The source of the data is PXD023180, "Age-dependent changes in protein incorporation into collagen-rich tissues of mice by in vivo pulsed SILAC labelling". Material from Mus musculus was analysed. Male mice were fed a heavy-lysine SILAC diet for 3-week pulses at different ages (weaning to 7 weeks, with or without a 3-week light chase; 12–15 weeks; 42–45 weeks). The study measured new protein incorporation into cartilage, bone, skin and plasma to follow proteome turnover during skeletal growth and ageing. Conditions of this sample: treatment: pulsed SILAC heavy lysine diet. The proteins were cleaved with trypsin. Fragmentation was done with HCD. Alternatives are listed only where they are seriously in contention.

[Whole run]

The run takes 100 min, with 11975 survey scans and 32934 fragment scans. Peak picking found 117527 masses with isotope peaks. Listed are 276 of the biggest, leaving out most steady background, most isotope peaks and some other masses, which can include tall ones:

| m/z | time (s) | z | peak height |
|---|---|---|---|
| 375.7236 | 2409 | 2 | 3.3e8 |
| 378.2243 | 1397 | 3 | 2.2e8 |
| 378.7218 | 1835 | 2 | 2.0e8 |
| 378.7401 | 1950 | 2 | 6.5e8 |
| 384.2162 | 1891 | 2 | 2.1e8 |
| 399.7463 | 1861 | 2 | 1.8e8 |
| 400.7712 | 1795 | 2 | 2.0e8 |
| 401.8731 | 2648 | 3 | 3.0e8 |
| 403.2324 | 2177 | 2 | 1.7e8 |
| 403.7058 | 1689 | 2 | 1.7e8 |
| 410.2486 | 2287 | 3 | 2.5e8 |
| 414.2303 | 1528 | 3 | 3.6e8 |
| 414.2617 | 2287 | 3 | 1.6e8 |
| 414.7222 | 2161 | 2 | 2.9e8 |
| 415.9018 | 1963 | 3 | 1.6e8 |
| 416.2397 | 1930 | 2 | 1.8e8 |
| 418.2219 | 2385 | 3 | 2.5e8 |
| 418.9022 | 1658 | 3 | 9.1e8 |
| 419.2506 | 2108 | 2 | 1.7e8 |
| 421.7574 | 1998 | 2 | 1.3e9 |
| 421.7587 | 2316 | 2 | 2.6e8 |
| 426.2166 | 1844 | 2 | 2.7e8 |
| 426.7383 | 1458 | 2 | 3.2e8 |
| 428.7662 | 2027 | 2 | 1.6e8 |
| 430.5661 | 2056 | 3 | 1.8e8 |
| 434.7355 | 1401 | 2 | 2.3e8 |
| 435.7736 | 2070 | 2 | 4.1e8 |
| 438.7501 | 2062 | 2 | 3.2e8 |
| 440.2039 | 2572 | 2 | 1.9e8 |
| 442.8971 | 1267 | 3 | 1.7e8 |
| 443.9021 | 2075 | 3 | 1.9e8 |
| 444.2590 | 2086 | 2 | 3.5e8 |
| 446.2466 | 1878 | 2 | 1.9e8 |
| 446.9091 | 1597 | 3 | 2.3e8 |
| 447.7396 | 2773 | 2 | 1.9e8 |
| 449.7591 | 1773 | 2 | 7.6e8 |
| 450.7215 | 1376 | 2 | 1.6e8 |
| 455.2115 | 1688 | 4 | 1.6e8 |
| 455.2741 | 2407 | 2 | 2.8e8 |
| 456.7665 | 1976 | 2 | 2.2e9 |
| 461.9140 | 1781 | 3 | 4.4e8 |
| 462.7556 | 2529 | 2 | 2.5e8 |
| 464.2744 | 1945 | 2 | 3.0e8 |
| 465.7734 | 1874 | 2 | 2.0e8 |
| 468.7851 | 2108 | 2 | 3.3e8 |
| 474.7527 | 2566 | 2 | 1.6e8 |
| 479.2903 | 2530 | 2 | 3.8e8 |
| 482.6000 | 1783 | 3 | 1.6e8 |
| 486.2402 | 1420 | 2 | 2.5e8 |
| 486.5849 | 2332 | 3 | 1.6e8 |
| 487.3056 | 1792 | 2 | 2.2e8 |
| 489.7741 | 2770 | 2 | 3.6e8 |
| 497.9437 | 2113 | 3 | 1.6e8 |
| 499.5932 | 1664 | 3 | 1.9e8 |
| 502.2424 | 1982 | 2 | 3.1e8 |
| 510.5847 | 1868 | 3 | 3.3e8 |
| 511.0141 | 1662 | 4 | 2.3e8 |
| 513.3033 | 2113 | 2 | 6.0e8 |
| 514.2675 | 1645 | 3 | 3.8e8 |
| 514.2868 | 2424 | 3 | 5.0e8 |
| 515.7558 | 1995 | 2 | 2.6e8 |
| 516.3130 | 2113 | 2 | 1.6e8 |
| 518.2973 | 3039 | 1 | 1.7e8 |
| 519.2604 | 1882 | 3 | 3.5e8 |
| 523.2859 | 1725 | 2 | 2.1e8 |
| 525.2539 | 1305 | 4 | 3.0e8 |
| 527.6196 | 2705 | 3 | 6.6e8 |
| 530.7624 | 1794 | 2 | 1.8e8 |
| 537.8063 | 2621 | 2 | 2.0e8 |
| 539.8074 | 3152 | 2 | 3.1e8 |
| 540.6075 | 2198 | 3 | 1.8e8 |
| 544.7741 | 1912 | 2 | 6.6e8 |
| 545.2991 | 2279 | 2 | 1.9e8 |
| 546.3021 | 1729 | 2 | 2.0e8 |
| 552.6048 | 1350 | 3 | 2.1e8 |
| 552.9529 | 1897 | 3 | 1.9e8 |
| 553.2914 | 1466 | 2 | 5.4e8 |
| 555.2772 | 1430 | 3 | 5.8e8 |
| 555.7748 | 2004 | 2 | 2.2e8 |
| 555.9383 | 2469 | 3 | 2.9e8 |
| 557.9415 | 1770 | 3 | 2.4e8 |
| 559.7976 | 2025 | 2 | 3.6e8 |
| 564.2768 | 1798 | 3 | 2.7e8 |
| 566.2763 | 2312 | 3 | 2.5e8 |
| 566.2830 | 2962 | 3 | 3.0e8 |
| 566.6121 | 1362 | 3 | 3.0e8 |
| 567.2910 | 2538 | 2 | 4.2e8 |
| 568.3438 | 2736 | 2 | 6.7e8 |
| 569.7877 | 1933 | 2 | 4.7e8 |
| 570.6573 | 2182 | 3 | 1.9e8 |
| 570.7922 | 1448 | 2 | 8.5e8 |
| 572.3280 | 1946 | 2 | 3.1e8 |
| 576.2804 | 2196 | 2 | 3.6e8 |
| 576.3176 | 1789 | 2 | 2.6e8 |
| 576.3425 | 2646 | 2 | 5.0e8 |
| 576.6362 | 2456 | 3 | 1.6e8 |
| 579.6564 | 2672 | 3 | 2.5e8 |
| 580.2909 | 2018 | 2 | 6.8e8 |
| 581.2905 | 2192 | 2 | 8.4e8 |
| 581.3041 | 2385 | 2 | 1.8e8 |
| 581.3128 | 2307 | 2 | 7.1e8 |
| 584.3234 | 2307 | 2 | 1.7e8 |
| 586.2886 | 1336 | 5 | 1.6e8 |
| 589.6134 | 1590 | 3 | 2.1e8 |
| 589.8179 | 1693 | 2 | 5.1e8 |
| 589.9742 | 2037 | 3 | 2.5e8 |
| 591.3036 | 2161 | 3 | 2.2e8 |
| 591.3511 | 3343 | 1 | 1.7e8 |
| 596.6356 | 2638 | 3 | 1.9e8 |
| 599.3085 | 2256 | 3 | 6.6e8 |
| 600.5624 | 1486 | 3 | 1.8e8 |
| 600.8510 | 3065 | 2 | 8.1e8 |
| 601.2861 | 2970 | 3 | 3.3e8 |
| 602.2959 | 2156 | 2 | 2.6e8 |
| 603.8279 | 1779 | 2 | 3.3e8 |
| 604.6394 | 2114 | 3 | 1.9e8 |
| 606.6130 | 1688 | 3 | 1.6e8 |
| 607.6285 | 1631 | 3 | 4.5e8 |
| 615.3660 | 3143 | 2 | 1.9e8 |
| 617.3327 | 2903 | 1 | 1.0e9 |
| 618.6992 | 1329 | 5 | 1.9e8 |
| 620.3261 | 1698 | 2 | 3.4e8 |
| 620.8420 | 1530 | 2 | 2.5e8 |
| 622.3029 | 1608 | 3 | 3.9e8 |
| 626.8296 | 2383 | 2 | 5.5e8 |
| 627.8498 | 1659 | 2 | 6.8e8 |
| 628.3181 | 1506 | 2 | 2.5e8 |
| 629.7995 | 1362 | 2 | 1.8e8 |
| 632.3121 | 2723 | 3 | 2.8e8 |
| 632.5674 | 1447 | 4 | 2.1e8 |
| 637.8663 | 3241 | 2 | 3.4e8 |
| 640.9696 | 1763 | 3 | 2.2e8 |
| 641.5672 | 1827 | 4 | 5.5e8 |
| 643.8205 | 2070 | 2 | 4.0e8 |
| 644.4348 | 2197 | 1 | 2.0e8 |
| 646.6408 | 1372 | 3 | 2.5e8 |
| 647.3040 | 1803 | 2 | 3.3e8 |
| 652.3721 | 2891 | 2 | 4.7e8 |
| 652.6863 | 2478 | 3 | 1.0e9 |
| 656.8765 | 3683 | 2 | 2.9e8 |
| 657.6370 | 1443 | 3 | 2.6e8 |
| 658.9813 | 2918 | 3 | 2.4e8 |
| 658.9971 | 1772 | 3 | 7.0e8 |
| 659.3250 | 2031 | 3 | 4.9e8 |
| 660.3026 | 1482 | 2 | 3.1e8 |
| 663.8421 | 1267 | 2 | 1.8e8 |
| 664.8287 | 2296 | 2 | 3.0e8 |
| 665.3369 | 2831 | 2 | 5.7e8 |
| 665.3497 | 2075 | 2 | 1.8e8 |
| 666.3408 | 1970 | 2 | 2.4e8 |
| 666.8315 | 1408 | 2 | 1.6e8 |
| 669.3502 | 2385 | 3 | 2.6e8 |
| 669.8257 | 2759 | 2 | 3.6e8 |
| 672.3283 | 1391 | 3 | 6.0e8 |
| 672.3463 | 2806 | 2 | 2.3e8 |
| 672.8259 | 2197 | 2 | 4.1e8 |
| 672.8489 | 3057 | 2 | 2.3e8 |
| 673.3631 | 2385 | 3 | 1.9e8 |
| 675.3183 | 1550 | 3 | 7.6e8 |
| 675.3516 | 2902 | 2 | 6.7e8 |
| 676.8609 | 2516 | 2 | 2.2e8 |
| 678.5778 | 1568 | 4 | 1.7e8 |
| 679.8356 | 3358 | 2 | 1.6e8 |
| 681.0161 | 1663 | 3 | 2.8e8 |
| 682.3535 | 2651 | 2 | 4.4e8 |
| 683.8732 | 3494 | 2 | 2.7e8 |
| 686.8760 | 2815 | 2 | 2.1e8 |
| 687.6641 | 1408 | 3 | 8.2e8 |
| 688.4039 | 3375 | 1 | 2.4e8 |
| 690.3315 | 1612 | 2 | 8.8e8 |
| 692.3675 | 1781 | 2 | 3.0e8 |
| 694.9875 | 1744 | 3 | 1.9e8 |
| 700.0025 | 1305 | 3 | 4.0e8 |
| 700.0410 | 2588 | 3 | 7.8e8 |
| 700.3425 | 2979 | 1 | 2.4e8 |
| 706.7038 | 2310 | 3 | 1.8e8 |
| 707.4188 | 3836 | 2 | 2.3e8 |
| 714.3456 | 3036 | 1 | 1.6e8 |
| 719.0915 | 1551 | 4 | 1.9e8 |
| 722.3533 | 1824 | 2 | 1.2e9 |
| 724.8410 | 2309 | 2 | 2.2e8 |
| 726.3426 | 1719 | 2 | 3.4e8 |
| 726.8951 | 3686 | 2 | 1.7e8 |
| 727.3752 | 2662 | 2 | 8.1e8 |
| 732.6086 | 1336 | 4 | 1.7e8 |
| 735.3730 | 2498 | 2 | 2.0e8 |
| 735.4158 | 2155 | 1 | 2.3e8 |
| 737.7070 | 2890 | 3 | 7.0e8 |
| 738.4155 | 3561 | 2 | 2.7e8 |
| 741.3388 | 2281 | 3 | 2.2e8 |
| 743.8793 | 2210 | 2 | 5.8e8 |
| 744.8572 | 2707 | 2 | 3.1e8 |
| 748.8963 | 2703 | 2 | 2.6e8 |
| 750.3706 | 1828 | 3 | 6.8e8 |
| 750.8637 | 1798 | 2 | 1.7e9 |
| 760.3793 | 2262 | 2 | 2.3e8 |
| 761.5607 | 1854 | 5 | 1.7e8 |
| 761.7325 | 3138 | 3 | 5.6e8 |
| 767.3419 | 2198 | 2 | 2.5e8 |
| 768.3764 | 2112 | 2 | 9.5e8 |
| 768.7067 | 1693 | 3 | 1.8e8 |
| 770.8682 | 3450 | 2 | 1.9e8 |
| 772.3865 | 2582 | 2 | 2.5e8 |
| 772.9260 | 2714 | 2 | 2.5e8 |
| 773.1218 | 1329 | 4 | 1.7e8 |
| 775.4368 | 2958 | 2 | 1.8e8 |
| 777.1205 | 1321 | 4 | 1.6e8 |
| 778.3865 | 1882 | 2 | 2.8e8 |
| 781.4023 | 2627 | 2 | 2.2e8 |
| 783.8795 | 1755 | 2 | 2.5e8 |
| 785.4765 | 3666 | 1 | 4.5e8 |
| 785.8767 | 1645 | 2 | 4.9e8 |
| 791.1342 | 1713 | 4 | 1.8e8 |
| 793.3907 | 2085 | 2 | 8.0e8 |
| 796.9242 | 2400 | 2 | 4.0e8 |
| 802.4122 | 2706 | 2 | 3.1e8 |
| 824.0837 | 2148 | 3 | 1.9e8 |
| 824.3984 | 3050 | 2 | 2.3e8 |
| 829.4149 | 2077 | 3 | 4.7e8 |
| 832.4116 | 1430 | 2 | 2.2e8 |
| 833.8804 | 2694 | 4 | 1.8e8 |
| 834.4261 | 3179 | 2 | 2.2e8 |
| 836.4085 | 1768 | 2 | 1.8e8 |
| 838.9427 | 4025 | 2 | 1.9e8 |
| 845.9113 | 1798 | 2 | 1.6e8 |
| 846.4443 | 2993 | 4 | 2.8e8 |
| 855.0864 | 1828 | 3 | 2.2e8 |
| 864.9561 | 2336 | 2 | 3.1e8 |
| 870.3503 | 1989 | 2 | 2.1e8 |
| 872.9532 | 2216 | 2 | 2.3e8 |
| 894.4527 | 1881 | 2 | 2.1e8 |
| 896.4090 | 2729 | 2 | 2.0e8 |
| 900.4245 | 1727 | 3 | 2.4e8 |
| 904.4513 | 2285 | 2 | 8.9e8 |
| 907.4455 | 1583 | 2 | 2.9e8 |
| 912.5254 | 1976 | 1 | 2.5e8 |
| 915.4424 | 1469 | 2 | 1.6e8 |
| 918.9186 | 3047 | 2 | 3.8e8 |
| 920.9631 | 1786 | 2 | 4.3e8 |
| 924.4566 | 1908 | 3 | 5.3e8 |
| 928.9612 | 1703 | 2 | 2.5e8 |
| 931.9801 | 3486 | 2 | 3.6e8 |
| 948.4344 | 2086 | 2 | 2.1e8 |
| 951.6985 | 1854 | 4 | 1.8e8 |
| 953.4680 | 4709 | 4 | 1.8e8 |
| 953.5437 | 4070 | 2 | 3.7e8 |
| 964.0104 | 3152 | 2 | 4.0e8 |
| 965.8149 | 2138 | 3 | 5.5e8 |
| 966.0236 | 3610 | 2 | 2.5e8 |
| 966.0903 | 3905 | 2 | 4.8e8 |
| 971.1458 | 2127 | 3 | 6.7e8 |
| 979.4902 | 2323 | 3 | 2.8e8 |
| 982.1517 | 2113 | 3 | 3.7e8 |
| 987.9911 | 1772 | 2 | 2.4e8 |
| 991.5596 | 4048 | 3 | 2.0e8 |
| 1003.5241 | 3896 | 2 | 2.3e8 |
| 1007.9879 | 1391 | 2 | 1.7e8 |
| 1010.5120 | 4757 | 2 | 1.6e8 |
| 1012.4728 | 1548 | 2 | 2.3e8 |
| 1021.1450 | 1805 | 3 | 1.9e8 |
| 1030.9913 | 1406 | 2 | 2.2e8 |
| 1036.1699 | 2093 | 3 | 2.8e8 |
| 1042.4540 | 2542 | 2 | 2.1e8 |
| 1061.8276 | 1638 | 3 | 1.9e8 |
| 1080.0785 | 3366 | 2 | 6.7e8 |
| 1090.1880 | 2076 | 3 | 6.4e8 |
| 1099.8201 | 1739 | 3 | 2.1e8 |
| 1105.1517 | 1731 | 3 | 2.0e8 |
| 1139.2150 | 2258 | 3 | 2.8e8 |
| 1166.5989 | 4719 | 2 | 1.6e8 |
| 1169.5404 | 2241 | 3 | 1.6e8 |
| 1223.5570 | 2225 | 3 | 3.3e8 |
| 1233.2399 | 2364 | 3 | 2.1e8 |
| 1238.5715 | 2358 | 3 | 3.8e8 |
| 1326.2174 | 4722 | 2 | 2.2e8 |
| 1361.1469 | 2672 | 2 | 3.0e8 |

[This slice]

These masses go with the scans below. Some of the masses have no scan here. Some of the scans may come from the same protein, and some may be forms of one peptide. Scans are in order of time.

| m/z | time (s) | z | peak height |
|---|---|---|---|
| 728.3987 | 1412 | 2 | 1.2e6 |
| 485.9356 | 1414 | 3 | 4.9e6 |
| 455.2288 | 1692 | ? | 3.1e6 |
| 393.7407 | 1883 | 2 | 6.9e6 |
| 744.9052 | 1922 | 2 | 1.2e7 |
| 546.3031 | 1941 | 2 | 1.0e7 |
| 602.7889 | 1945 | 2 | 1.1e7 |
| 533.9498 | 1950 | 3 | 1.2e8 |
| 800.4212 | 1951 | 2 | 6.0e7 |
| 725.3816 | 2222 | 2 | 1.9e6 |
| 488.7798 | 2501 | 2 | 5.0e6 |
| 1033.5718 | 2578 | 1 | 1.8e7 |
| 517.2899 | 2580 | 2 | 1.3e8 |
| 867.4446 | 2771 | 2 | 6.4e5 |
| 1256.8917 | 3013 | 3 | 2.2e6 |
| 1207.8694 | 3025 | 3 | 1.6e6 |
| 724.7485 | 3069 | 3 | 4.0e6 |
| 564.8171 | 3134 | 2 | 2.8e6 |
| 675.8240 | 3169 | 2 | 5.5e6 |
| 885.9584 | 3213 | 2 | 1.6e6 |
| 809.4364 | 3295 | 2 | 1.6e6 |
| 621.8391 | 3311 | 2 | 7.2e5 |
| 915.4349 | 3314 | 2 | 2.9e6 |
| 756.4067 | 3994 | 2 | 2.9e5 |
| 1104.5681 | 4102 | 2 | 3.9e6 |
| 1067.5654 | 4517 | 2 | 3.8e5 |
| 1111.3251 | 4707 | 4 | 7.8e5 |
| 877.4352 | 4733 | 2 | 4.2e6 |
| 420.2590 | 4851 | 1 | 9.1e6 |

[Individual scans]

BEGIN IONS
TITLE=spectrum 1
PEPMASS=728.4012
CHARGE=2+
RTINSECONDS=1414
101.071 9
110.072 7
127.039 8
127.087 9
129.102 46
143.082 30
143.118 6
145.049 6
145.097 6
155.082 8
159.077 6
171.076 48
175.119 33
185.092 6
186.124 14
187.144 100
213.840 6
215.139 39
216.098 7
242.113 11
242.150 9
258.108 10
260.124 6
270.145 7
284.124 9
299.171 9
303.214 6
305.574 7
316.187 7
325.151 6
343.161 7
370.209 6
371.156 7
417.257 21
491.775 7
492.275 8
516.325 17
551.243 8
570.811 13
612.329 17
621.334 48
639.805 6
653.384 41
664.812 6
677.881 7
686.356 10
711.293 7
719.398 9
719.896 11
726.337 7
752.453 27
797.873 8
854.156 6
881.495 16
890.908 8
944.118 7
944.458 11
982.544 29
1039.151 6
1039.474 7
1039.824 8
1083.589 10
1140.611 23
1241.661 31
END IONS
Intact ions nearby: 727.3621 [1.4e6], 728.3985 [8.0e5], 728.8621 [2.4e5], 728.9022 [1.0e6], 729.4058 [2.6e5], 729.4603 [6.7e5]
Match: TLTGTTEVHVNKR (very strong, 99%)
Peak labels:
y1	175.119
y2	303.214
y3	417.257
y4	516.325
y5	653.384
y6	752.453
y7	881.495
y8	982.544
y8²⁺	491.775
y9	1083.589
y10	1140.611
y10²⁺	570.811
y11	1241.661
y11²⁺	621.334
y12²⁺	677.881
b2	215.139
b3	316.187
y11-H2O²⁺	612.329
a2	187.144
p-H2O²⁺	719.398
TG internal	159.077
TGT-H2O internal	242.113
TGT internal	260.124
imm. H	110.072
y8²⁺ 13C	492.275
p-H2O²⁺ 13C	719.896

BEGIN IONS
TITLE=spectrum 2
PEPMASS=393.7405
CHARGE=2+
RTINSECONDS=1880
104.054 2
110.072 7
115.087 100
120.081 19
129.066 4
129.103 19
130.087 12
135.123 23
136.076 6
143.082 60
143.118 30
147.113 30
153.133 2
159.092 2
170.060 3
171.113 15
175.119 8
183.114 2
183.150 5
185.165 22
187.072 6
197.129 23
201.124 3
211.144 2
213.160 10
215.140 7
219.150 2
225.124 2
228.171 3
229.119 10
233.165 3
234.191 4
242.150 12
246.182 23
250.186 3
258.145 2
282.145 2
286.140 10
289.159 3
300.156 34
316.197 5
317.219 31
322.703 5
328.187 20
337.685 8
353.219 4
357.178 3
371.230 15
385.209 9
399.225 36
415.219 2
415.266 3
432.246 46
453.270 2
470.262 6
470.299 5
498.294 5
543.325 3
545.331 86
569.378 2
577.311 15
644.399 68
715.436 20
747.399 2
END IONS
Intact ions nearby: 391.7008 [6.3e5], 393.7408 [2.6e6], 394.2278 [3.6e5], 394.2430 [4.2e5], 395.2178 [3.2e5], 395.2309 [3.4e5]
Match: AAVLDAVK (very strong, 99%)
Peak labels:
y1	147.113
y2	246.182
y3	317.219
y4	432.246
y5	545.331
y6	644.399
y6²⁺	322.703
y7	715.436
b2	143.082
b3	242.150
b5	470.262
y1-H2O	129.103
y1-NH3	130.087
y2-H2O	228.171
y4-NH3	415.219
a2	115.087
AV-CO internal	143.118
AV internal	171.113
VL-CO internal	185.165
DA internal	187.072
LD-CO internal	201.124
VL internal	213.160
LD internal	229.119
DAV internal	286.140
LDA internal	300.156
VLD internal	328.187
AVLD internal	399.225

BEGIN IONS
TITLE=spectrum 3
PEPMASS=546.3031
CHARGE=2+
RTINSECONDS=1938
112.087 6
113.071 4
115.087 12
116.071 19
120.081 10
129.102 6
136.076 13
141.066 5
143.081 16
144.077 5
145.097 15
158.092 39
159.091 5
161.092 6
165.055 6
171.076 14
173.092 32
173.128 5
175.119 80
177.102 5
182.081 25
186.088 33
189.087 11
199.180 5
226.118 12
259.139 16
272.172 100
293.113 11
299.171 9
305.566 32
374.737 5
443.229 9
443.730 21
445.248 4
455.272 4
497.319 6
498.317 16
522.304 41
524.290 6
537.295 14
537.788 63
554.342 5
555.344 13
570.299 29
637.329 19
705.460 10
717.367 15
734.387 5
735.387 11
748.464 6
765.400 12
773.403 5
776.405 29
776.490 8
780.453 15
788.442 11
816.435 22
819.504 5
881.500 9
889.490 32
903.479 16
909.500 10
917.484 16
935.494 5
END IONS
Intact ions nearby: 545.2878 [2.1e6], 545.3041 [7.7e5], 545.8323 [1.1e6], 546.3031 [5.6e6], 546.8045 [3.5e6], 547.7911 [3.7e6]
Match: NAIRDFVTR (very strong, 99%)
Peak labels:
y1	175.119
y4	522.304
y5	637.329
b2	186.088
b3	299.171
b4	455.272
b5	570.299
b6	717.367
b7	816.435
b8	917.484
y2-NH3	259.139
y6-NH3	776.405
y7-NH3	889.490
y7-NH3²⁺	445.248
a2	158.092
a7	788.442
p-H2O²⁺	537.295
p-NH3²⁺	537.788
imm. R-NH3	112.087
imm. F	120.081

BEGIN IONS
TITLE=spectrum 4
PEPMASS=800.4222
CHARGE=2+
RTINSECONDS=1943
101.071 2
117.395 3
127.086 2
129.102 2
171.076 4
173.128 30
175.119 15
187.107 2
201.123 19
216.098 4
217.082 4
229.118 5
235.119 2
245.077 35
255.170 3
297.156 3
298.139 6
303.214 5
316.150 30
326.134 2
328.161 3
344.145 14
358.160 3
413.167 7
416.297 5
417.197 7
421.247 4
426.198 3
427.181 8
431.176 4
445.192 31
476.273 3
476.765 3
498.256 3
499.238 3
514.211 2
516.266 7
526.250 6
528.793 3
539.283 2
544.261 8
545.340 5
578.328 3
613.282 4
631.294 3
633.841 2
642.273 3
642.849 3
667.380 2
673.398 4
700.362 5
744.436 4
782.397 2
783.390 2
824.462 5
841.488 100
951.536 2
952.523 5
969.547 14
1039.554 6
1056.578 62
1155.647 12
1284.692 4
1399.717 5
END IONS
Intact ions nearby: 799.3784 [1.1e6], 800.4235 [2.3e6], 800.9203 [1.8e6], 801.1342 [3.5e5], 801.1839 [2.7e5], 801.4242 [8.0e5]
Match: SLDEVSQPAQELKR (very strong, 99%)
Peak labels:
y1	175.119
y2	303.214
y3	416.297
y4	545.340
y5	673.398
y6	744.436
y7	841.488
y7²⁺	421.247
y8	969.547
y9	1056.578
y9²⁺	528.793
y10	1155.647
y10²⁺	578.328
y11	1284.692
y11²⁺	642.849
y12	1399.717
y12²⁺	700.362
b2	201.123
b3	316.150
b4	445.192
b5	544.261
b6	631.294
y7-NH3	824.462
y8-H2O	951.536
y8-NH3	952.523
y8-H2O²⁺	476.273
y8-NH3²⁺	476.765
y9-NH3	1039.554
y11-H2O²⁺	633.841
b3-H2O	298.139
b4-H2O	427.181
b5-H2O	526.250
b6-H2O	613.282
a2	173.128
a4	417.197
a5	516.266
VS internal	187.107
SQ internal	216.098
DE-CO internal	217.082
LD internal	229.118
DE internal	245.077
QPA internal	297.156
DEV-H2O internal	326.134
DEV internal	344.145
LDE internal	358.160
PAQE internal	426.198
DEVS internal	431.176
PAQEL internal	539.283
PAQELK internal	667.380
imm. Q	101.071

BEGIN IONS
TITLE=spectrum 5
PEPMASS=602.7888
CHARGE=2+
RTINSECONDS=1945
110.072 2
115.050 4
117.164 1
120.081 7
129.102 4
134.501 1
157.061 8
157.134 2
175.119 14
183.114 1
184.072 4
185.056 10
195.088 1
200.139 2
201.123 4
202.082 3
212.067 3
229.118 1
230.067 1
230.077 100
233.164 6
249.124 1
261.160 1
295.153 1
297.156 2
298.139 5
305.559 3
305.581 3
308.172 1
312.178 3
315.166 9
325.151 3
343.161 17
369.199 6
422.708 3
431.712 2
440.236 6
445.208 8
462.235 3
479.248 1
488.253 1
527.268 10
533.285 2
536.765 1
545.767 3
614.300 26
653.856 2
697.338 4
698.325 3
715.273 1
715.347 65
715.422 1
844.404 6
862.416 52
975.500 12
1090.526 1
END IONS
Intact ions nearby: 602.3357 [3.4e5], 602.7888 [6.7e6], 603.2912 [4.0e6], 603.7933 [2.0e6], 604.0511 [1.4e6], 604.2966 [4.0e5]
Match: NN(deam)LFTSSAGHR (very strong, 99%)
Peak labels:
y1	175.119
y2	312.178
y3	369.199
y4	440.236
y5	527.268
y6	614.300
y7	715.347
y8	862.416
y8²⁺	431.712
y9	975.500
y9²⁺	488.253
y10	1090.526
y10²⁺	545.767
b2	230.077
b3	343.161
y2-NH3	295.153
y7-H2O	697.338
y7-NH3	698.325
y8-H2O	844.404
y8-H2O²⁺	422.708
y9-H2O²⁺	479.248
y10-H2O²⁺	536.765
b2-H2O	212.067
b3-H2O	325.151
a2	202.082
a3	315.166
GH internal	195.088
N(deam)L-CO internal	201.123
N(deam)L internal	229.118
LF-CO internal	233.164
FT internal	249.124
LF internal	261.160
imm. H	110.072
imm. F	120.081

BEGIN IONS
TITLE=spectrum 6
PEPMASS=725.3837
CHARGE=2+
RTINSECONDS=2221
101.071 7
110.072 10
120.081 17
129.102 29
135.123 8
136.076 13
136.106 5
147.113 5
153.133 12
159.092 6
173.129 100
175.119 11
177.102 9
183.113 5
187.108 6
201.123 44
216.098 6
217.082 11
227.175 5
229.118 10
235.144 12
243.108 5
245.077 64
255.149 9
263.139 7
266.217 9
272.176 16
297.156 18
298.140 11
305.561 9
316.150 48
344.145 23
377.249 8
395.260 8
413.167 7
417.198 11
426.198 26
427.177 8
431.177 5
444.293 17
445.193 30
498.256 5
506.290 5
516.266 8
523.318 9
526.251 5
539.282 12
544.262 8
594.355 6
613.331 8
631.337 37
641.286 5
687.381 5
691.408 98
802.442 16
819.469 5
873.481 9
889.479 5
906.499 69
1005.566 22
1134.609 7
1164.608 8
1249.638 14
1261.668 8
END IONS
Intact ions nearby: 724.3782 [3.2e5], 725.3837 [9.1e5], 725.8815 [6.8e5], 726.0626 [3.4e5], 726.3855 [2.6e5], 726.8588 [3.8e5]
Compared with scan 4, this peptide measures about 150.08 Da lighter. The peaks in common include scan 4's b2, b3, b4 and b5. Shifted by that mass: that scan's y2 to 153.133 (y1 here), y3 to 266.217 (y2 here), y4 to 395.260 (y3 here), y5 to 523.318 (y4 here), y6 to 594.355 (y5 here).
Match: SLDEVSQPAQELK(+6) (very strong, 99%)
Peak labels:
y1	153.133
y2	266.217
y3	395.260
y4	523.318
y5	594.355
y6	691.408
y7	819.469
y8	906.499
y9	1005.566
y10	1134.609
y11	1249.638
b2	201.123
b3	316.150
b4	445.193
b5	544.262
y1-H2O	135.123
y1-NH3	136.106
y3-H2O	377.249
y4-NH3	506.290
y7-NH3	802.442
y8-NH3	889.479
b2-H2O	183.113
b3-H2O	298.140
b5-H2O	526.251
a2	173.129
a4	417.198
a5	516.266
VS internal	187.108
SQ internal	216.098
DE-CO internal	217.082
LD internal	229.118
DE internal	245.077
QPA internal	297.156
DEV internal	344.145
PAQE internal	426.198
DEVS internal	431.177
PAQEL internal	539.282
imm. Q	101.071

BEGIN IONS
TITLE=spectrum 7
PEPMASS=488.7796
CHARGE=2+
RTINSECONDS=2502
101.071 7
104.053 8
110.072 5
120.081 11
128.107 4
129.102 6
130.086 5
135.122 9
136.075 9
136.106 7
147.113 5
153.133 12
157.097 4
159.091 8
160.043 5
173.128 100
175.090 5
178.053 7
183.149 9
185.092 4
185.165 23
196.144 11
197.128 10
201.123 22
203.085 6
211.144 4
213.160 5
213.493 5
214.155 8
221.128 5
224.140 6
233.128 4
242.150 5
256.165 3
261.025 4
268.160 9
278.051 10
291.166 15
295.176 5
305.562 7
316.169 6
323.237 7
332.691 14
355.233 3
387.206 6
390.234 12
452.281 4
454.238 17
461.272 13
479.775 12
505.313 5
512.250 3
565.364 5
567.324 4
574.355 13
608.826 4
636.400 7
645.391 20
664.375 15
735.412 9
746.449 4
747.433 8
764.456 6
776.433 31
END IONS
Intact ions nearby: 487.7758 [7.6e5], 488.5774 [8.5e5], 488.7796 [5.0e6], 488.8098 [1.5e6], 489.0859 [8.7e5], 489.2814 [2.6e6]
Match: SIMALAVGSK (very strong, 99%)
Peak labels:
y1	147.113
y3	291.166
y4	390.234
y5	461.272
y6	574.355
y7	645.391
y8	776.433
b2	201.123
y1-H2O	129.102
y1-NH3	130.086
a2	173.128
p-H2O²⁺	479.775
VG internal	157.097
MA-CO internal	175.090
MA internal	203.085
ALA internal	256.165
IMA internal	316.169
ALAV internal	355.233
MALA internal	387.206
imm. M	104.053

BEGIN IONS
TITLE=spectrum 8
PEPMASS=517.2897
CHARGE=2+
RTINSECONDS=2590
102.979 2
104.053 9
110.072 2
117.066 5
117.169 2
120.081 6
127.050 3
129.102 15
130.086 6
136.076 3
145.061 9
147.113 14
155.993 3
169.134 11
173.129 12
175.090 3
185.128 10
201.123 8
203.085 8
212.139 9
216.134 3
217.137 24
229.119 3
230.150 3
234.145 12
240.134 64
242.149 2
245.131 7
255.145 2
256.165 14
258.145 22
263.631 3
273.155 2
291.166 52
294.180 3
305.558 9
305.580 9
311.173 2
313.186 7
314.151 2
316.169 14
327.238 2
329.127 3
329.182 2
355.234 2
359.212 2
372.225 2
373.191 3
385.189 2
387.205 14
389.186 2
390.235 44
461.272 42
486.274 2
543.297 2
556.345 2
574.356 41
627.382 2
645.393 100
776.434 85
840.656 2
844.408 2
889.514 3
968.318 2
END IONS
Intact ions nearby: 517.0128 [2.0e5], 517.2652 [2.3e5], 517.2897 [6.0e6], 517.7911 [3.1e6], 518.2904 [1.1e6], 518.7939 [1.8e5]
Against scan 7, the neutral mass is about 57.02 Da heavier. The peaks in common include scan 7's y1, y3, y4, y5, y6, y7 and y8. Shifted by that mass: that scan's b2 to 258.145 (b3 here).
Match: GSIMALAVGSK (very strong, 99%)
Peak labels:
y1	147.113
y2	234.145
y3	291.166
y4	390.235
y5	461.272
y6	574.356
y7	645.393
y8	776.434
y9	889.514
b2	145.061
b3	258.145
b4	389.186
y1-H2O	129.102
y1-NH3	130.086
y2-H2O	216.134
y3-H2O	273.155
y4-H2O	372.225
y6-H2O	556.345
y7-H2O	627.382
b2-H2O	127.050
b3-H2O	240.134
a2	117.066
a3	230.150
SI-CO internal	173.129
MA-CO internal	175.090
AL internal	185.128
SI internal	201.123
MA internal	203.085
IM-CO internal	217.137
IM internal	245.131
ALA internal	256.165
IMA internal	316.169
ALAV internal	355.234
MALA internal	387.205
imm. M	104.053

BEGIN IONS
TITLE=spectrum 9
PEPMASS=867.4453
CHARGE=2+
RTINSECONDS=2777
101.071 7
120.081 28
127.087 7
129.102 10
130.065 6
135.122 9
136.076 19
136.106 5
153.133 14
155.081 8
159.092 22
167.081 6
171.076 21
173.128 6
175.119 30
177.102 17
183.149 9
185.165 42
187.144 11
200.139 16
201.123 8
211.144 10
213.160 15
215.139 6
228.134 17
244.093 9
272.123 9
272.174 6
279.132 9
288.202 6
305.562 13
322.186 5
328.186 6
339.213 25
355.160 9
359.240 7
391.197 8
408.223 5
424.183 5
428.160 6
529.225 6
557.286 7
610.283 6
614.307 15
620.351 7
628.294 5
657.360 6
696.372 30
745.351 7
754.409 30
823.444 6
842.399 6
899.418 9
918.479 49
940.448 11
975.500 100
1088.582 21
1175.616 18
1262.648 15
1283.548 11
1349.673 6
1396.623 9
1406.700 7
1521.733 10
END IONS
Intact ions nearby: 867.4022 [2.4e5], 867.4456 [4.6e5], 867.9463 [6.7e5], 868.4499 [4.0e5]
Match: LVDGSSSLGPSNFNAIR (very strong, 99%)
Peak labels:
y1	175.119
y2	288.202
y3	359.240
y5	620.351
y8	918.479
y9	975.500
y10	1088.582
y11	1175.616
y12	1262.648
y13	1349.673
y14	1406.700
y15	1521.733
b2	213.160
b3	328.186
b7-H2O	628.294
a2	185.165
GP-CO internal	127.087
GP internal	155.081
SL-CO internal	173.128
SL internal	201.123
VDG internal	272.123
imm. F	120.081

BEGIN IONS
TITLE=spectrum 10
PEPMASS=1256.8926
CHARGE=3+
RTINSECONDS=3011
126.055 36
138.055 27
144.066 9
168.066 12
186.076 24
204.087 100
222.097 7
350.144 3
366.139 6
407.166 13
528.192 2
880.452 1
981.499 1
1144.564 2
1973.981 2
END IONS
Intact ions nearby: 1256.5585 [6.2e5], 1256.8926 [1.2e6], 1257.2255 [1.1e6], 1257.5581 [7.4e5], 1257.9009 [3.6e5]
Match: unknown

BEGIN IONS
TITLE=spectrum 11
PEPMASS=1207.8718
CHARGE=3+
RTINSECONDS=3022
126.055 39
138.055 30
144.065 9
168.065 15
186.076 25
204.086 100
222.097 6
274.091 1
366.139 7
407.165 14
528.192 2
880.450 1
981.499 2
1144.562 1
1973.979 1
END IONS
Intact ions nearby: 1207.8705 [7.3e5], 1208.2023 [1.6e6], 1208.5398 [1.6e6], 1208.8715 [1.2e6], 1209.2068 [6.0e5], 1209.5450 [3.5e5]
Match: unidentified

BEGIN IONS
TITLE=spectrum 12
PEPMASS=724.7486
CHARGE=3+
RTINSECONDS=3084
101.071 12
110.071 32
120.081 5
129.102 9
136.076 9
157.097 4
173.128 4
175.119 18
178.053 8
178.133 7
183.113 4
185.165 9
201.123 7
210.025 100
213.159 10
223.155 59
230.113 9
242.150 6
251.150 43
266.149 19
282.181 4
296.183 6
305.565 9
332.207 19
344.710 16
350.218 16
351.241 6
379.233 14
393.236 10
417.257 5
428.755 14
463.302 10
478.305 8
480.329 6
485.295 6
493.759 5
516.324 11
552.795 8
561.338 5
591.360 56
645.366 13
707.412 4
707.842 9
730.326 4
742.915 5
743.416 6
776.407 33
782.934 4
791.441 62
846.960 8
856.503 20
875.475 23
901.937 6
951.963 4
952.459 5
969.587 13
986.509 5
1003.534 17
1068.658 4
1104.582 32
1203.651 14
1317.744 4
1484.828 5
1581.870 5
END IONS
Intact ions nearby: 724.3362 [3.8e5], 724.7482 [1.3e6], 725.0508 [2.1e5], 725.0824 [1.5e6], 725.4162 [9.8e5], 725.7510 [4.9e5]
Match: HIVLQPPAIVTQVMEVNKR (very strong, 99%)
Peak labels:
y1	175.119
y3	417.257
y4	516.324
y5	645.366
y6	776.407
y7	875.475
y8	1003.534
y9	1104.582
y9²⁺	552.795
y10	1203.651
y13	1484.828
y13²⁺	742.915
y14	1581.870
y14²⁺	791.441
b2	251.150
b3	350.218
b4	463.302
b5	591.360
b5²⁺	296.183
b6²⁺	344.710
b7²⁺	393.236
b8	856.503
b8²⁺	428.755
b9	969.587
b9²⁺	485.295
b10	1068.658
y8-NH3	986.509
y8-NH3²⁺	493.759
y14-NH3²⁺	782.934
y15-NH3²⁺	846.960
b3-H2O	332.207
a2	223.155
VT-CO internal	173.128
VT-H2O internal	183.113
IV-CO internal	185.165
VT internal	201.123
IV internal	213.159
TQ internal	230.113
LQ internal	242.150
PPA internal	266.149
PAI internal	282.181
PPAI internal	379.233
PPAIV internal	478.305
imm. Q	101.071
imm. H	110.071
y13²⁺ 13C	743.416

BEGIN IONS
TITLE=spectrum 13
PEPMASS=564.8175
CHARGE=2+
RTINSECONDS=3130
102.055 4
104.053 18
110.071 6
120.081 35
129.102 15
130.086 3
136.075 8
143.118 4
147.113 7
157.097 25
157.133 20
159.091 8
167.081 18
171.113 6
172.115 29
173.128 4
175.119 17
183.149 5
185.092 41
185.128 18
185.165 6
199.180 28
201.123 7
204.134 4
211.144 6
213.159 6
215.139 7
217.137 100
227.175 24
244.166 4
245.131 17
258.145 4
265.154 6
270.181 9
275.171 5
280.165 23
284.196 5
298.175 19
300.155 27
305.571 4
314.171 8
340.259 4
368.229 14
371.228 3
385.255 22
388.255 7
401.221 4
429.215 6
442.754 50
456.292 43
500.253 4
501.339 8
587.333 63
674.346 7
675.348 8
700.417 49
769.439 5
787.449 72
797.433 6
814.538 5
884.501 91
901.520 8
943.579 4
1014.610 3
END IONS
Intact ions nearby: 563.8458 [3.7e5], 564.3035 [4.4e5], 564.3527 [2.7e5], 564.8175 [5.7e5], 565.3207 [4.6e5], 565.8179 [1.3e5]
Match: MLPSLMAPLR (very strong, 99%)
Peak labels:
y1	175.119
y3	385.255
y4	456.292
y5	587.333
y6	700.417
y7	787.449
y8	884.501
y8²⁺	442.754
b2	245.131
b4	429.215
y3-NH3	368.229
y7-H2O	769.439
a2	217.137
a4	401.221
PS-CO internal	157.097
PS-H2O internal	167.081
SL-CO internal	173.128
LP-CO internal	183.149
PS internal	185.092
SL internal	201.123
LP internal	211.144
LPS-H2O internal	280.165
LPS internal	298.175
PSLMA internal	500.253
imm. M	104.053

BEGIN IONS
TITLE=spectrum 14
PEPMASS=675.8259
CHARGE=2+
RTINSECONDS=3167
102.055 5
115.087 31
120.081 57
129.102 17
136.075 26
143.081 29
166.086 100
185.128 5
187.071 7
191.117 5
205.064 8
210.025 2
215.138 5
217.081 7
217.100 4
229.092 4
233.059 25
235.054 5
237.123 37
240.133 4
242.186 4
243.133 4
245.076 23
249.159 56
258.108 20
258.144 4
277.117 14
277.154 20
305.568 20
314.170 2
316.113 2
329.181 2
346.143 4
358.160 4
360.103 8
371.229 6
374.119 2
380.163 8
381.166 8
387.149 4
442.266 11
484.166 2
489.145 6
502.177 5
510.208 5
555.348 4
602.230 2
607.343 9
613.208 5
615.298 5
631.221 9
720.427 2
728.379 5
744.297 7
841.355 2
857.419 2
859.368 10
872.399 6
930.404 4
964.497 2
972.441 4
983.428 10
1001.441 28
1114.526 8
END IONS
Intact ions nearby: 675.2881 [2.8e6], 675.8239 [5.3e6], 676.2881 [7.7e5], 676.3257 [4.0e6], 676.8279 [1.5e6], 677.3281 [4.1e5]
Match: AADEDELKEIAF (very strong, 99%)
Peak labels:
y1	166.086
y2	237.123
y5	607.343
y6	720.427
y8	964.497
b2	143.081
b3	258.108
b4	387.149
b5	502.177
b6	631.221
b7	744.297
b8	872.399
b9	1001.441
b10	1114.526
b5-H2O	484.166
b6-H2O	613.208
b9-H2O	983.428
a2	115.087
IA internal	185.128
AD internal	187.071
EL-CO internal	215.138
DE-CO internal	217.081
KE-H2O internal	240.133
LK internal	242.186
EL internal	243.133
DE internal	245.076
KE internal	258.144
EIA internal	314.170
ADE internal	316.113
DEL internal	358.160
DED internal	360.103
ELK internal	371.229
EDE internal	374.119
KEIA internal	442.266
DEDE internal	489.145
imm. E	102.055
imm. F	120.081

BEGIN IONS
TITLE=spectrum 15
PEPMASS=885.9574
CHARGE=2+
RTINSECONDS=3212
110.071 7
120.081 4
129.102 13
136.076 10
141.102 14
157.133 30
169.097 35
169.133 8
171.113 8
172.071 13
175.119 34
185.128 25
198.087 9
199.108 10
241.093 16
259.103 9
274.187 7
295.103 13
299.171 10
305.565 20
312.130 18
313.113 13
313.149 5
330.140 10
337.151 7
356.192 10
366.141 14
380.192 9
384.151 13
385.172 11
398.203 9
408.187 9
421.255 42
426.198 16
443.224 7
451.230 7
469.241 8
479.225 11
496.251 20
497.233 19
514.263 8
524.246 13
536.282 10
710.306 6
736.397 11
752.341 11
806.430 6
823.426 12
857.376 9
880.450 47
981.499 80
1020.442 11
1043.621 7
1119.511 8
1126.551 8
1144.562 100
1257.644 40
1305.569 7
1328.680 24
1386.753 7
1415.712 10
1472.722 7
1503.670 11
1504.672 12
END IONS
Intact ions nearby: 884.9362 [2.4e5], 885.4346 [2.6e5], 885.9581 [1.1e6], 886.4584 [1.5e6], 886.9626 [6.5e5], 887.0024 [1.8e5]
Match: ALNGSALYTGSSLDFVR (very strong, 99%)
Peak labels:
y1	175.119
y2	274.187
y3	421.255
y4	536.282
y6	736.397
y7	823.426
y8	880.450
y9	981.499
y10	1144.562
y11	1257.644
y12	1328.680
y13	1415.712
y14	1472.722
b2	185.128
b3	299.171
b4	356.192
b5	443.224
b6	514.263
y10-H2O	1126.551
b5-NH3	426.198
b6-H2O	496.251
b6-NH3	497.233
a2	157.133
NG internal	172.071
NGS-H2O internal	241.093
NGS internal	259.103
NGSA internal	330.140
imm. F	120.081
imm. Y	136.076

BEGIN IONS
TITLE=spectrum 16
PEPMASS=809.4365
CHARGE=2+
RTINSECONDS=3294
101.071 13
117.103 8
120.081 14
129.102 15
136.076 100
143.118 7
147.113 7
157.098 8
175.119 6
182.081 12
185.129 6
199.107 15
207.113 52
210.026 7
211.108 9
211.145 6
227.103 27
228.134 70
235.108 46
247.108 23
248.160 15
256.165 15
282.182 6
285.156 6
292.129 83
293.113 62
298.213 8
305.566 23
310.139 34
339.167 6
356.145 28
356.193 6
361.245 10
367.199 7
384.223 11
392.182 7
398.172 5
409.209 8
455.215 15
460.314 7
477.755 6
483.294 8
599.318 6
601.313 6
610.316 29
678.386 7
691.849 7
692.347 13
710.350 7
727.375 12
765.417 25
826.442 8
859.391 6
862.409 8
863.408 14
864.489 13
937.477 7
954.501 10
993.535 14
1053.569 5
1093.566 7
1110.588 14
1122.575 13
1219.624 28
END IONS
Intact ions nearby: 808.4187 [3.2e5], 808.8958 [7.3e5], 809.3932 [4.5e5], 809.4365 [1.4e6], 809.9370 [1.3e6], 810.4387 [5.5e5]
Match: LSVGNQQVQVGVVQY (very strong, 99%)
Peak labels:
y1	182.081
y2	310.139
y3	409.209
b6	599.318
b7	727.375
b8	826.442
b9	954.501
b10	1053.569
b11	1110.588
y2-H2O	292.129
y2-NH3	293.113
y3-NH3	392.182
b3-H2O	282.182
b7-NH3	710.350
b9-NH3	937.477
b11-NH3	1093.566
VGV internal	256.165
QVG internal	285.156
QQV internal	356.193
VQVG internal	384.223
imm. Q	101.071
imm. Y	136.076

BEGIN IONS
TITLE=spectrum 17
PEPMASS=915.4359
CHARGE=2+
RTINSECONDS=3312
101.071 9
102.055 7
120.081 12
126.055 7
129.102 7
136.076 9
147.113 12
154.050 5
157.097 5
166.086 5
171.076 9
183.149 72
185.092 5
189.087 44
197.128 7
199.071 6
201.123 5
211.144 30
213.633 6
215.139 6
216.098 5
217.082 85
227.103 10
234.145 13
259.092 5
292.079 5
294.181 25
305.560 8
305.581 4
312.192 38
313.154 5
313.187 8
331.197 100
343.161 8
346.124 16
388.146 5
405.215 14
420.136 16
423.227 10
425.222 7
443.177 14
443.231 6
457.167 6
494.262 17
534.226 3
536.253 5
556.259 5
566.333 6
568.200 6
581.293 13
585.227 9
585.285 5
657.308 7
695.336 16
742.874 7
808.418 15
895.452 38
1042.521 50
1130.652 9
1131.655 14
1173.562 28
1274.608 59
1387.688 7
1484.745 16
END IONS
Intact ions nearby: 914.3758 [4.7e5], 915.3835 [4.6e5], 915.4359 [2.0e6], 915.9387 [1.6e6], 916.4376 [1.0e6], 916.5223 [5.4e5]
Match: SEEPITMFSLNSYPSK (very strong, 99%)
Peak labels:
y1	147.113
y2	234.145
y3	331.197
y4	494.262
y5	581.293
y6	695.336
y7	808.418
y8	895.452
y9	1042.521
y10	1173.562
y11	1274.608
y12	1387.688
y13	1484.745
y13²⁺	742.874
b2	217.082
b3	346.124
b4	443.177
b5	556.259
b6	657.308
y1-H2O	129.102
y3-H2O	313.187
b2-H2O	199.071
a2	189.087
PS-CO internal	157.097
PI-CO internal	183.149
PS internal	185.092
IT-H2O internal	197.128
SL internal	201.123
PI internal	211.144
IT internal	215.139
EP internal	227.103
EE internal	259.092
PIT-H2O internal	294.181
PIT internal	312.192
PITM internal	443.231
imm. E	102.055
imm. F	120.081
imm. Y	136.076

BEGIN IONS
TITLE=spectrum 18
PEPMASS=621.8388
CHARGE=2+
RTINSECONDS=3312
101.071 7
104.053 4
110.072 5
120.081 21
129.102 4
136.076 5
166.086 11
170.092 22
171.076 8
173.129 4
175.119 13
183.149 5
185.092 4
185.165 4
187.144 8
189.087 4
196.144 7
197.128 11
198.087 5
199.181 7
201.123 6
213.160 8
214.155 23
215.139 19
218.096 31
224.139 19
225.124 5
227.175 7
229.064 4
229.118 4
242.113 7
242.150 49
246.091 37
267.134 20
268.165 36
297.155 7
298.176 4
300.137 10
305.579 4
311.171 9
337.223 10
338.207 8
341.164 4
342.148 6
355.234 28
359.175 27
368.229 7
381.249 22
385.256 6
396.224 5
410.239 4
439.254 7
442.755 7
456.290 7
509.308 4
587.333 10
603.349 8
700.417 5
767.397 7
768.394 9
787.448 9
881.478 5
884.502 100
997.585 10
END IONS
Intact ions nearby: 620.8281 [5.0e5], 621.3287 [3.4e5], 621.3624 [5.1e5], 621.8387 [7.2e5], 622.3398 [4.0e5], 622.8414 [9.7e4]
Compared with scan 13, this peptide measures about 114.04 Da heavier. Recurring here: that scan's y1, y3, y4, y5, y6, y7, y8 and y8²⁺. Moved by the same mass: scan 13's b2 to 359.175 (b3 here).
Match: NMLPSLMAPLR (very strong, 99%)
Peak labels:
y1	175.119
y3	385.256
y4	456.290
y5	587.333
y6	700.417
y7	787.448
y8	884.502
y8²⁺	442.755
y9	997.585
b2	246.091
b3	359.175
y3-NH3	368.229
b2-NH3	229.064
b3-H2O	341.164
b3-NH3	342.148
a2	218.096
LPS internal	298.176
MAP internal	300.137
imm. M	104.053

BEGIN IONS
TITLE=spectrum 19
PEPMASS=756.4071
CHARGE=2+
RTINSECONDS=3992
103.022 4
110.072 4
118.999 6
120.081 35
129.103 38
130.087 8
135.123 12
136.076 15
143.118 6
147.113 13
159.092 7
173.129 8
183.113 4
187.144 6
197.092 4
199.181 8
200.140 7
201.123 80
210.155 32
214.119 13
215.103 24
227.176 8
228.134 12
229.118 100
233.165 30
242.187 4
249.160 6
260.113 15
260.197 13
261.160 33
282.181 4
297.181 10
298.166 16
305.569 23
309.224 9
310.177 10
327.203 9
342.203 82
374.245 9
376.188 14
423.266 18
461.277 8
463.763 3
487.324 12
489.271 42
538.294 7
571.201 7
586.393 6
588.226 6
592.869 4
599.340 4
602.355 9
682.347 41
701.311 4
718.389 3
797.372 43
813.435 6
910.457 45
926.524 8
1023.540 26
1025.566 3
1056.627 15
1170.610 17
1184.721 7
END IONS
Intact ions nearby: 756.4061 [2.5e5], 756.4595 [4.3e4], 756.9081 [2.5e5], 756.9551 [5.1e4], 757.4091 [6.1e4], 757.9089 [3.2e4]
Match: DIIFLLDGSDNVGK(+6) (very strong, 99%)
Peak labels:
y2	210.155
y3	309.224
y4	423.266
y5	538.294
y7	682.347
y8	797.372
y9	910.457
y10	1023.540
y11	1170.610
b2	229.118
b3	342.203
b4	489.271
b5	602.355
y1-H2O	135.123
a2	201.123
a4	461.277
II-CO internal	199.181
NV internal	214.119
II internal	227.176
IF-CO internal	233.165
IF internal	261.160
IIF internal	374.245
imm. F	120.081

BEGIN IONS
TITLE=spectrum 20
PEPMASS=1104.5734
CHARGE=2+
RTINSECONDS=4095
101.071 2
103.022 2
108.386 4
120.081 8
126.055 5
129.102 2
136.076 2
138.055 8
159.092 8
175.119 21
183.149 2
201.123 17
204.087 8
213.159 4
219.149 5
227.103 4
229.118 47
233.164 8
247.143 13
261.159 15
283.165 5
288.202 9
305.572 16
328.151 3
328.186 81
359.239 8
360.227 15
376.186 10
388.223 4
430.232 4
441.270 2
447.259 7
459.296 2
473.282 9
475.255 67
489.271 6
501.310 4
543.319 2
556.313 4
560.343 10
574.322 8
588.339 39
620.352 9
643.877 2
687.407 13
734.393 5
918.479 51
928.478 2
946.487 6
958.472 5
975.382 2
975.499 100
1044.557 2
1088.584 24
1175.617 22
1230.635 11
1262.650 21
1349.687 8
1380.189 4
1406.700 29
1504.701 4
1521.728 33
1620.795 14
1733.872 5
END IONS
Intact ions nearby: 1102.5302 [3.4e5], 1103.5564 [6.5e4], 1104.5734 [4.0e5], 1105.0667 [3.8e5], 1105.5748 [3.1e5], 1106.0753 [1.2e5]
Compared with scan 9, the neutral mass is about 474.26 Da heavier. The peaks in common include that scan's y8, y9, y10, y11, y12, y13, y14 and y15. Shifted by that mass: scan 9's b2 to 687.407 (b6 here).
Match: DIVFLVDGSSSLGPSNFNAIR (very strong, 99%)
Peak labels:
y1	175.119
y2	288.202
y3	359.239
y4	473.282
y5	620.352
y6	734.393
y8	918.479
y9	975.499
y10	1088.584
y11	1175.617
y12	1262.650
y13	1349.687
y14	1406.700
y15	1521.728
y16	1620.795
y17	1733.872
b2	229.118
b3	328.186
b4	475.255
b5	588.339
b6	687.407
b9	946.487
y9-NH3	958.472
y15-NH3	1504.701
b9-H2O	928.478
a2	201.123
a4	447.259
a5	560.343
IV internal	213.159
VF-CO internal	219.149
FL-CO internal	233.164
VF internal	247.143
FL internal	261.159
IVF internal	360.227
VFLV internal	459.296
imm. F	120.081

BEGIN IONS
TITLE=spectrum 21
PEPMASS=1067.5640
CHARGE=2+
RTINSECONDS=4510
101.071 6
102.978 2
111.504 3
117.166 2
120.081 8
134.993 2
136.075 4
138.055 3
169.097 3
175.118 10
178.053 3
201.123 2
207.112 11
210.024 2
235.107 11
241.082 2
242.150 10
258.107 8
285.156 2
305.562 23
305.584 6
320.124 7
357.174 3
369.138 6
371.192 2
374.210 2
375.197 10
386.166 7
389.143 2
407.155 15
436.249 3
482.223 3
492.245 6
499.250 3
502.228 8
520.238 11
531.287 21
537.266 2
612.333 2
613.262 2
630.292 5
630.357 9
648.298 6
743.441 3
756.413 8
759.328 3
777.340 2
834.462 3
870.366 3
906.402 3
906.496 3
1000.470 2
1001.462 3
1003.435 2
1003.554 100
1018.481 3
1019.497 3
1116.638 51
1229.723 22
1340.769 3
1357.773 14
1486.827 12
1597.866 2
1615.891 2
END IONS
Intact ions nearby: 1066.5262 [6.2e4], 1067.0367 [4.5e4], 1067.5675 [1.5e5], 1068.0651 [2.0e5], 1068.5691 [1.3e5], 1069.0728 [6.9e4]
Match: SFGDLQEQILPYLVGVAQ(deam)R (strong, 95%)
Peak labels:
y1	175.118
y3	375.197
y5	531.287
y6	630.357
y7	743.441
y8	906.496
y9	1003.554
y10	1116.638
y11	1229.723
y12	1357.773
y13	1486.827
b2	235.107
b4	407.155
b5	520.238
b6	648.298
b7	777.340
b9	1018.481
y14-NH3	1597.866
b4-H2O	389.143
b5-H2O	502.228
b6-H2O	630.292
b7-H2O	759.328
b9-H2O	1000.470
b9-NH3	1001.462
a2	207.112
a5	492.245
LQ internal	242.150
QE internal	258.107
FGD internal	320.124
DLQ internal	357.174
LQE internal	371.192
QEQ internal	386.166
LQEQ internal	499.250
imm. Q	101.071
imm. F	120.081
imm. Y	136.075

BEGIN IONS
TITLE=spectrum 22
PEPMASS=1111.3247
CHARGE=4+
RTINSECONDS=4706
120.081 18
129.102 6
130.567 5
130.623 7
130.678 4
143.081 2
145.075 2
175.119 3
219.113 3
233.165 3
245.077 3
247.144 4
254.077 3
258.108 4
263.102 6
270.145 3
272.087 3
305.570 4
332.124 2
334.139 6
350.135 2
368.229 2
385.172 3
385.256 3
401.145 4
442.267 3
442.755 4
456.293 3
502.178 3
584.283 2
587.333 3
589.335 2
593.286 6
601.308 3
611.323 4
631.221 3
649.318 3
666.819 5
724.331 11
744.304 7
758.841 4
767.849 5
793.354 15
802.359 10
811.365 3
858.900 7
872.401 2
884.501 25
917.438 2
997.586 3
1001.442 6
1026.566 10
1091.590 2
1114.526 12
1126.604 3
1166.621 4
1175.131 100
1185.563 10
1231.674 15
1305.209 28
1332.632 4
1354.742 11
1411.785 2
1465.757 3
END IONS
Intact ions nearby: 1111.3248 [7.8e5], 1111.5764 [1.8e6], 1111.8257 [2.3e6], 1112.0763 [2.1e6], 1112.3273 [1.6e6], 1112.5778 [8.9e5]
Relative to scan 14, this peptide measures about 3091.63 Da heavier. Shared peaks include scan 14's b2, b3, b5, b6, b7, b8, b9 and b10.
Match: AADEDELKEIAFDSSLVFIPAEFRPAPLQNMLPSLMAPLR (very strong, 99%)
Peak labels:
y1	175.119
y3	385.256
y4	456.293
y5	587.333
y8	884.501
y8²⁺	442.755
y9	997.586
y18²⁺	1026.566
y20²⁺	1126.604
y21²⁺	1175.131
y22²⁺	1231.674
y23²⁺	1305.209
y24²⁺	1354.742
b2	143.081
b3	258.108
b5	502.178
b6	631.221
b7	744.304
b8	872.401
b9	1001.442
b10	1114.526
b11	1185.563
b11²⁺	593.286
b12	1332.632
b12²⁺	666.819
b13²⁺	724.331
b14²⁺	767.849
b15²⁺	811.365
b17²⁺	917.438
y3-NH3	368.229
y21-NH3²⁺	1166.621
b11-H2O²⁺	584.283
b14-H2O²⁺	758.841
b15-H2O²⁺	802.359
b16-H2O²⁺	858.900
AF internal	219.113
DE internal	245.077
VF internal	247.144
FD internal	263.102
FDS-H2O internal	332.124
AFD internal	334.139
FDS internal	350.135
KEIA internal	442.267
PAEFR internal	601.308
imm. F	120.081

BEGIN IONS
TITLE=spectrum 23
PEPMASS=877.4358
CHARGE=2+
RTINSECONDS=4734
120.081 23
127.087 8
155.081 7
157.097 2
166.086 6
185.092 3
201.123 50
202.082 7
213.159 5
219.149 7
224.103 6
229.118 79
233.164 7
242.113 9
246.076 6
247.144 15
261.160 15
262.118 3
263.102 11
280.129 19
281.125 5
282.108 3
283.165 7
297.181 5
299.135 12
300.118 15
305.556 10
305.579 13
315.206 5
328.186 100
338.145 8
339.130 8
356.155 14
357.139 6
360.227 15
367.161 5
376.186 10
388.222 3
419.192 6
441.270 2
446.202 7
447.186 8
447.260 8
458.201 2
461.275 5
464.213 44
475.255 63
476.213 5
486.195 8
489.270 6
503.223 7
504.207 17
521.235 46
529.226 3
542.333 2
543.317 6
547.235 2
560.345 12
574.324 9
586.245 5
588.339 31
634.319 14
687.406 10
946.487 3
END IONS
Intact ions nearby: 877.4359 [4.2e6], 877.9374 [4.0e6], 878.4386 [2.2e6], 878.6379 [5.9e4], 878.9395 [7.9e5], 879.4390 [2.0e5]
Compared with scan 20, the neutral mass is about 454.28 Da lighter. Recurring here: scan 20's b2, b3, b4, b5, b6 and b9. Moved by the same mass: that scan's y8 to 464.213 (y4 here), y9 to 521.235 (y5 here), y10 to 634.319 (y6 here).
Match: DIVFLVDGSSSLGPSNF (very strong, 99%)
Peak labels:
y1	166.086
y2	280.129
y3	367.161
y4	464.213
y5	521.235
y6	634.319
b2	229.118
b3	328.186
b4	475.255
b5	588.339
b6	687.406
b9	946.487
y2-H2O	262.118
y2-NH3	263.102
y4-H2O	446.202
y4-NH3	447.186
y5-H2O	503.223
y5-NH3	504.207
a2	201.123
a4	447.260
a5	560.345
GP-CO internal	127.087
GP internal	155.081
PS-CO internal	157.097
PS internal	185.092
SN internal	202.082
IV internal	213.159
VF-CO internal	219.149
GPS-H2O internal	224.103
FL-CO internal	233.164
GPS internal	242.113
VF internal	247.144
FL internal	261.160
PSN-H2O internal	281.125
PSN internal	299.135
GPSN internal	356.155
IVF internal	360.227
imm. F	120.081

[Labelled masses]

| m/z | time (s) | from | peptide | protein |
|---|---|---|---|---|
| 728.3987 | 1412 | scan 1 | TLTGTTEVHVNKR | Col6a3 |
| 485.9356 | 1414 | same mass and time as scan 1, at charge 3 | TLTGTTEVHVNKR | Col6a3 |
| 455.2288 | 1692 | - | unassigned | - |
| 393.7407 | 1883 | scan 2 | AAVLDAVK | Col6a3 |
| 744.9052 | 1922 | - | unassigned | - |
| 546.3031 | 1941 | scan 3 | NAIRDFVTR | Col6a3 |
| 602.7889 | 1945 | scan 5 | NN(deam)LFTSSAGHR | Col6a3 |
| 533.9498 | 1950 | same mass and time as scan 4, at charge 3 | SLDEVSQPAQELKR | Col6a3 |
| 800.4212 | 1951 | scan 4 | SLDEVSQPAQELKR | Col6a3 |
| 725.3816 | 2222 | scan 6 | SLDEVSQPAQELK(+6) | Col6a3 |
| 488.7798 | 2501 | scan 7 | SIMALAVGSK | Col6a3 |
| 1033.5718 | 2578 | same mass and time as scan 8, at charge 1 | GSIMALAVGSK | Col6a3 |
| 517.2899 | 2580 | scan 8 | GSIMALAVGSK | Col6a3 |
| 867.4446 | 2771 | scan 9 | LVDGSSSLGPSNFNAIR | Col6a3 |
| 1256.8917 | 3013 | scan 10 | unassigned | - |
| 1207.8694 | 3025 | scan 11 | unassigned | - |
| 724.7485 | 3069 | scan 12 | HIVLQPPAIVTQVMEVNKR | Col6a3 |
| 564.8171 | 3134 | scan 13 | MLPSLMAPLR | Col6a3 |
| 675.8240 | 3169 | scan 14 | AADEDELKEIAF | Col6a3 |
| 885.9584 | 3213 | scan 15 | ALNGSALYTGSSLDFVR | Col6a3 |
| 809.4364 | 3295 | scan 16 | LSVGNQQVQVGVVQY | Col6a3 |
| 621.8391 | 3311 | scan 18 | NMLPSLMAPLR | Col6a3 |
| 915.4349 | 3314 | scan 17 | SEEPITMFSLNSYPSK | Col6a3 |
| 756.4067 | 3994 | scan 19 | DIIFLLDGSDNVGK(+6) | Col6a3 |
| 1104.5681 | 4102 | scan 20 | DIVFLVDGSSSLGPSNFNAIR | Col6a3 |
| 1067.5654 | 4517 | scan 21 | SFGDLQEQILPYLVGVAQ(deam)R | Col6a3 |
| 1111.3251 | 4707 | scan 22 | AADEDELKEIAFDSSLVFIPAEFRPAPLQNMLPSLMAPLR | Col6a3 |
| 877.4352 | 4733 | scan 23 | DIVFLVDGSSSLGPSNF | Col6a3 |
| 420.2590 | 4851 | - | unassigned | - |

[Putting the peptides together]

- Scans 1, 2, 3, 4, 5, 6, 7, 8, 9, 12, 13, 14, 15, 16, 17, 18, 19, 20, 21, 22 and 23: 21 peptides of Collagen alpha-3(VI) chain (Col6a3, E9PWQ3). These scans cover residues 271-309, 406-469, 516-543 and 560-651 of its 3284 residues.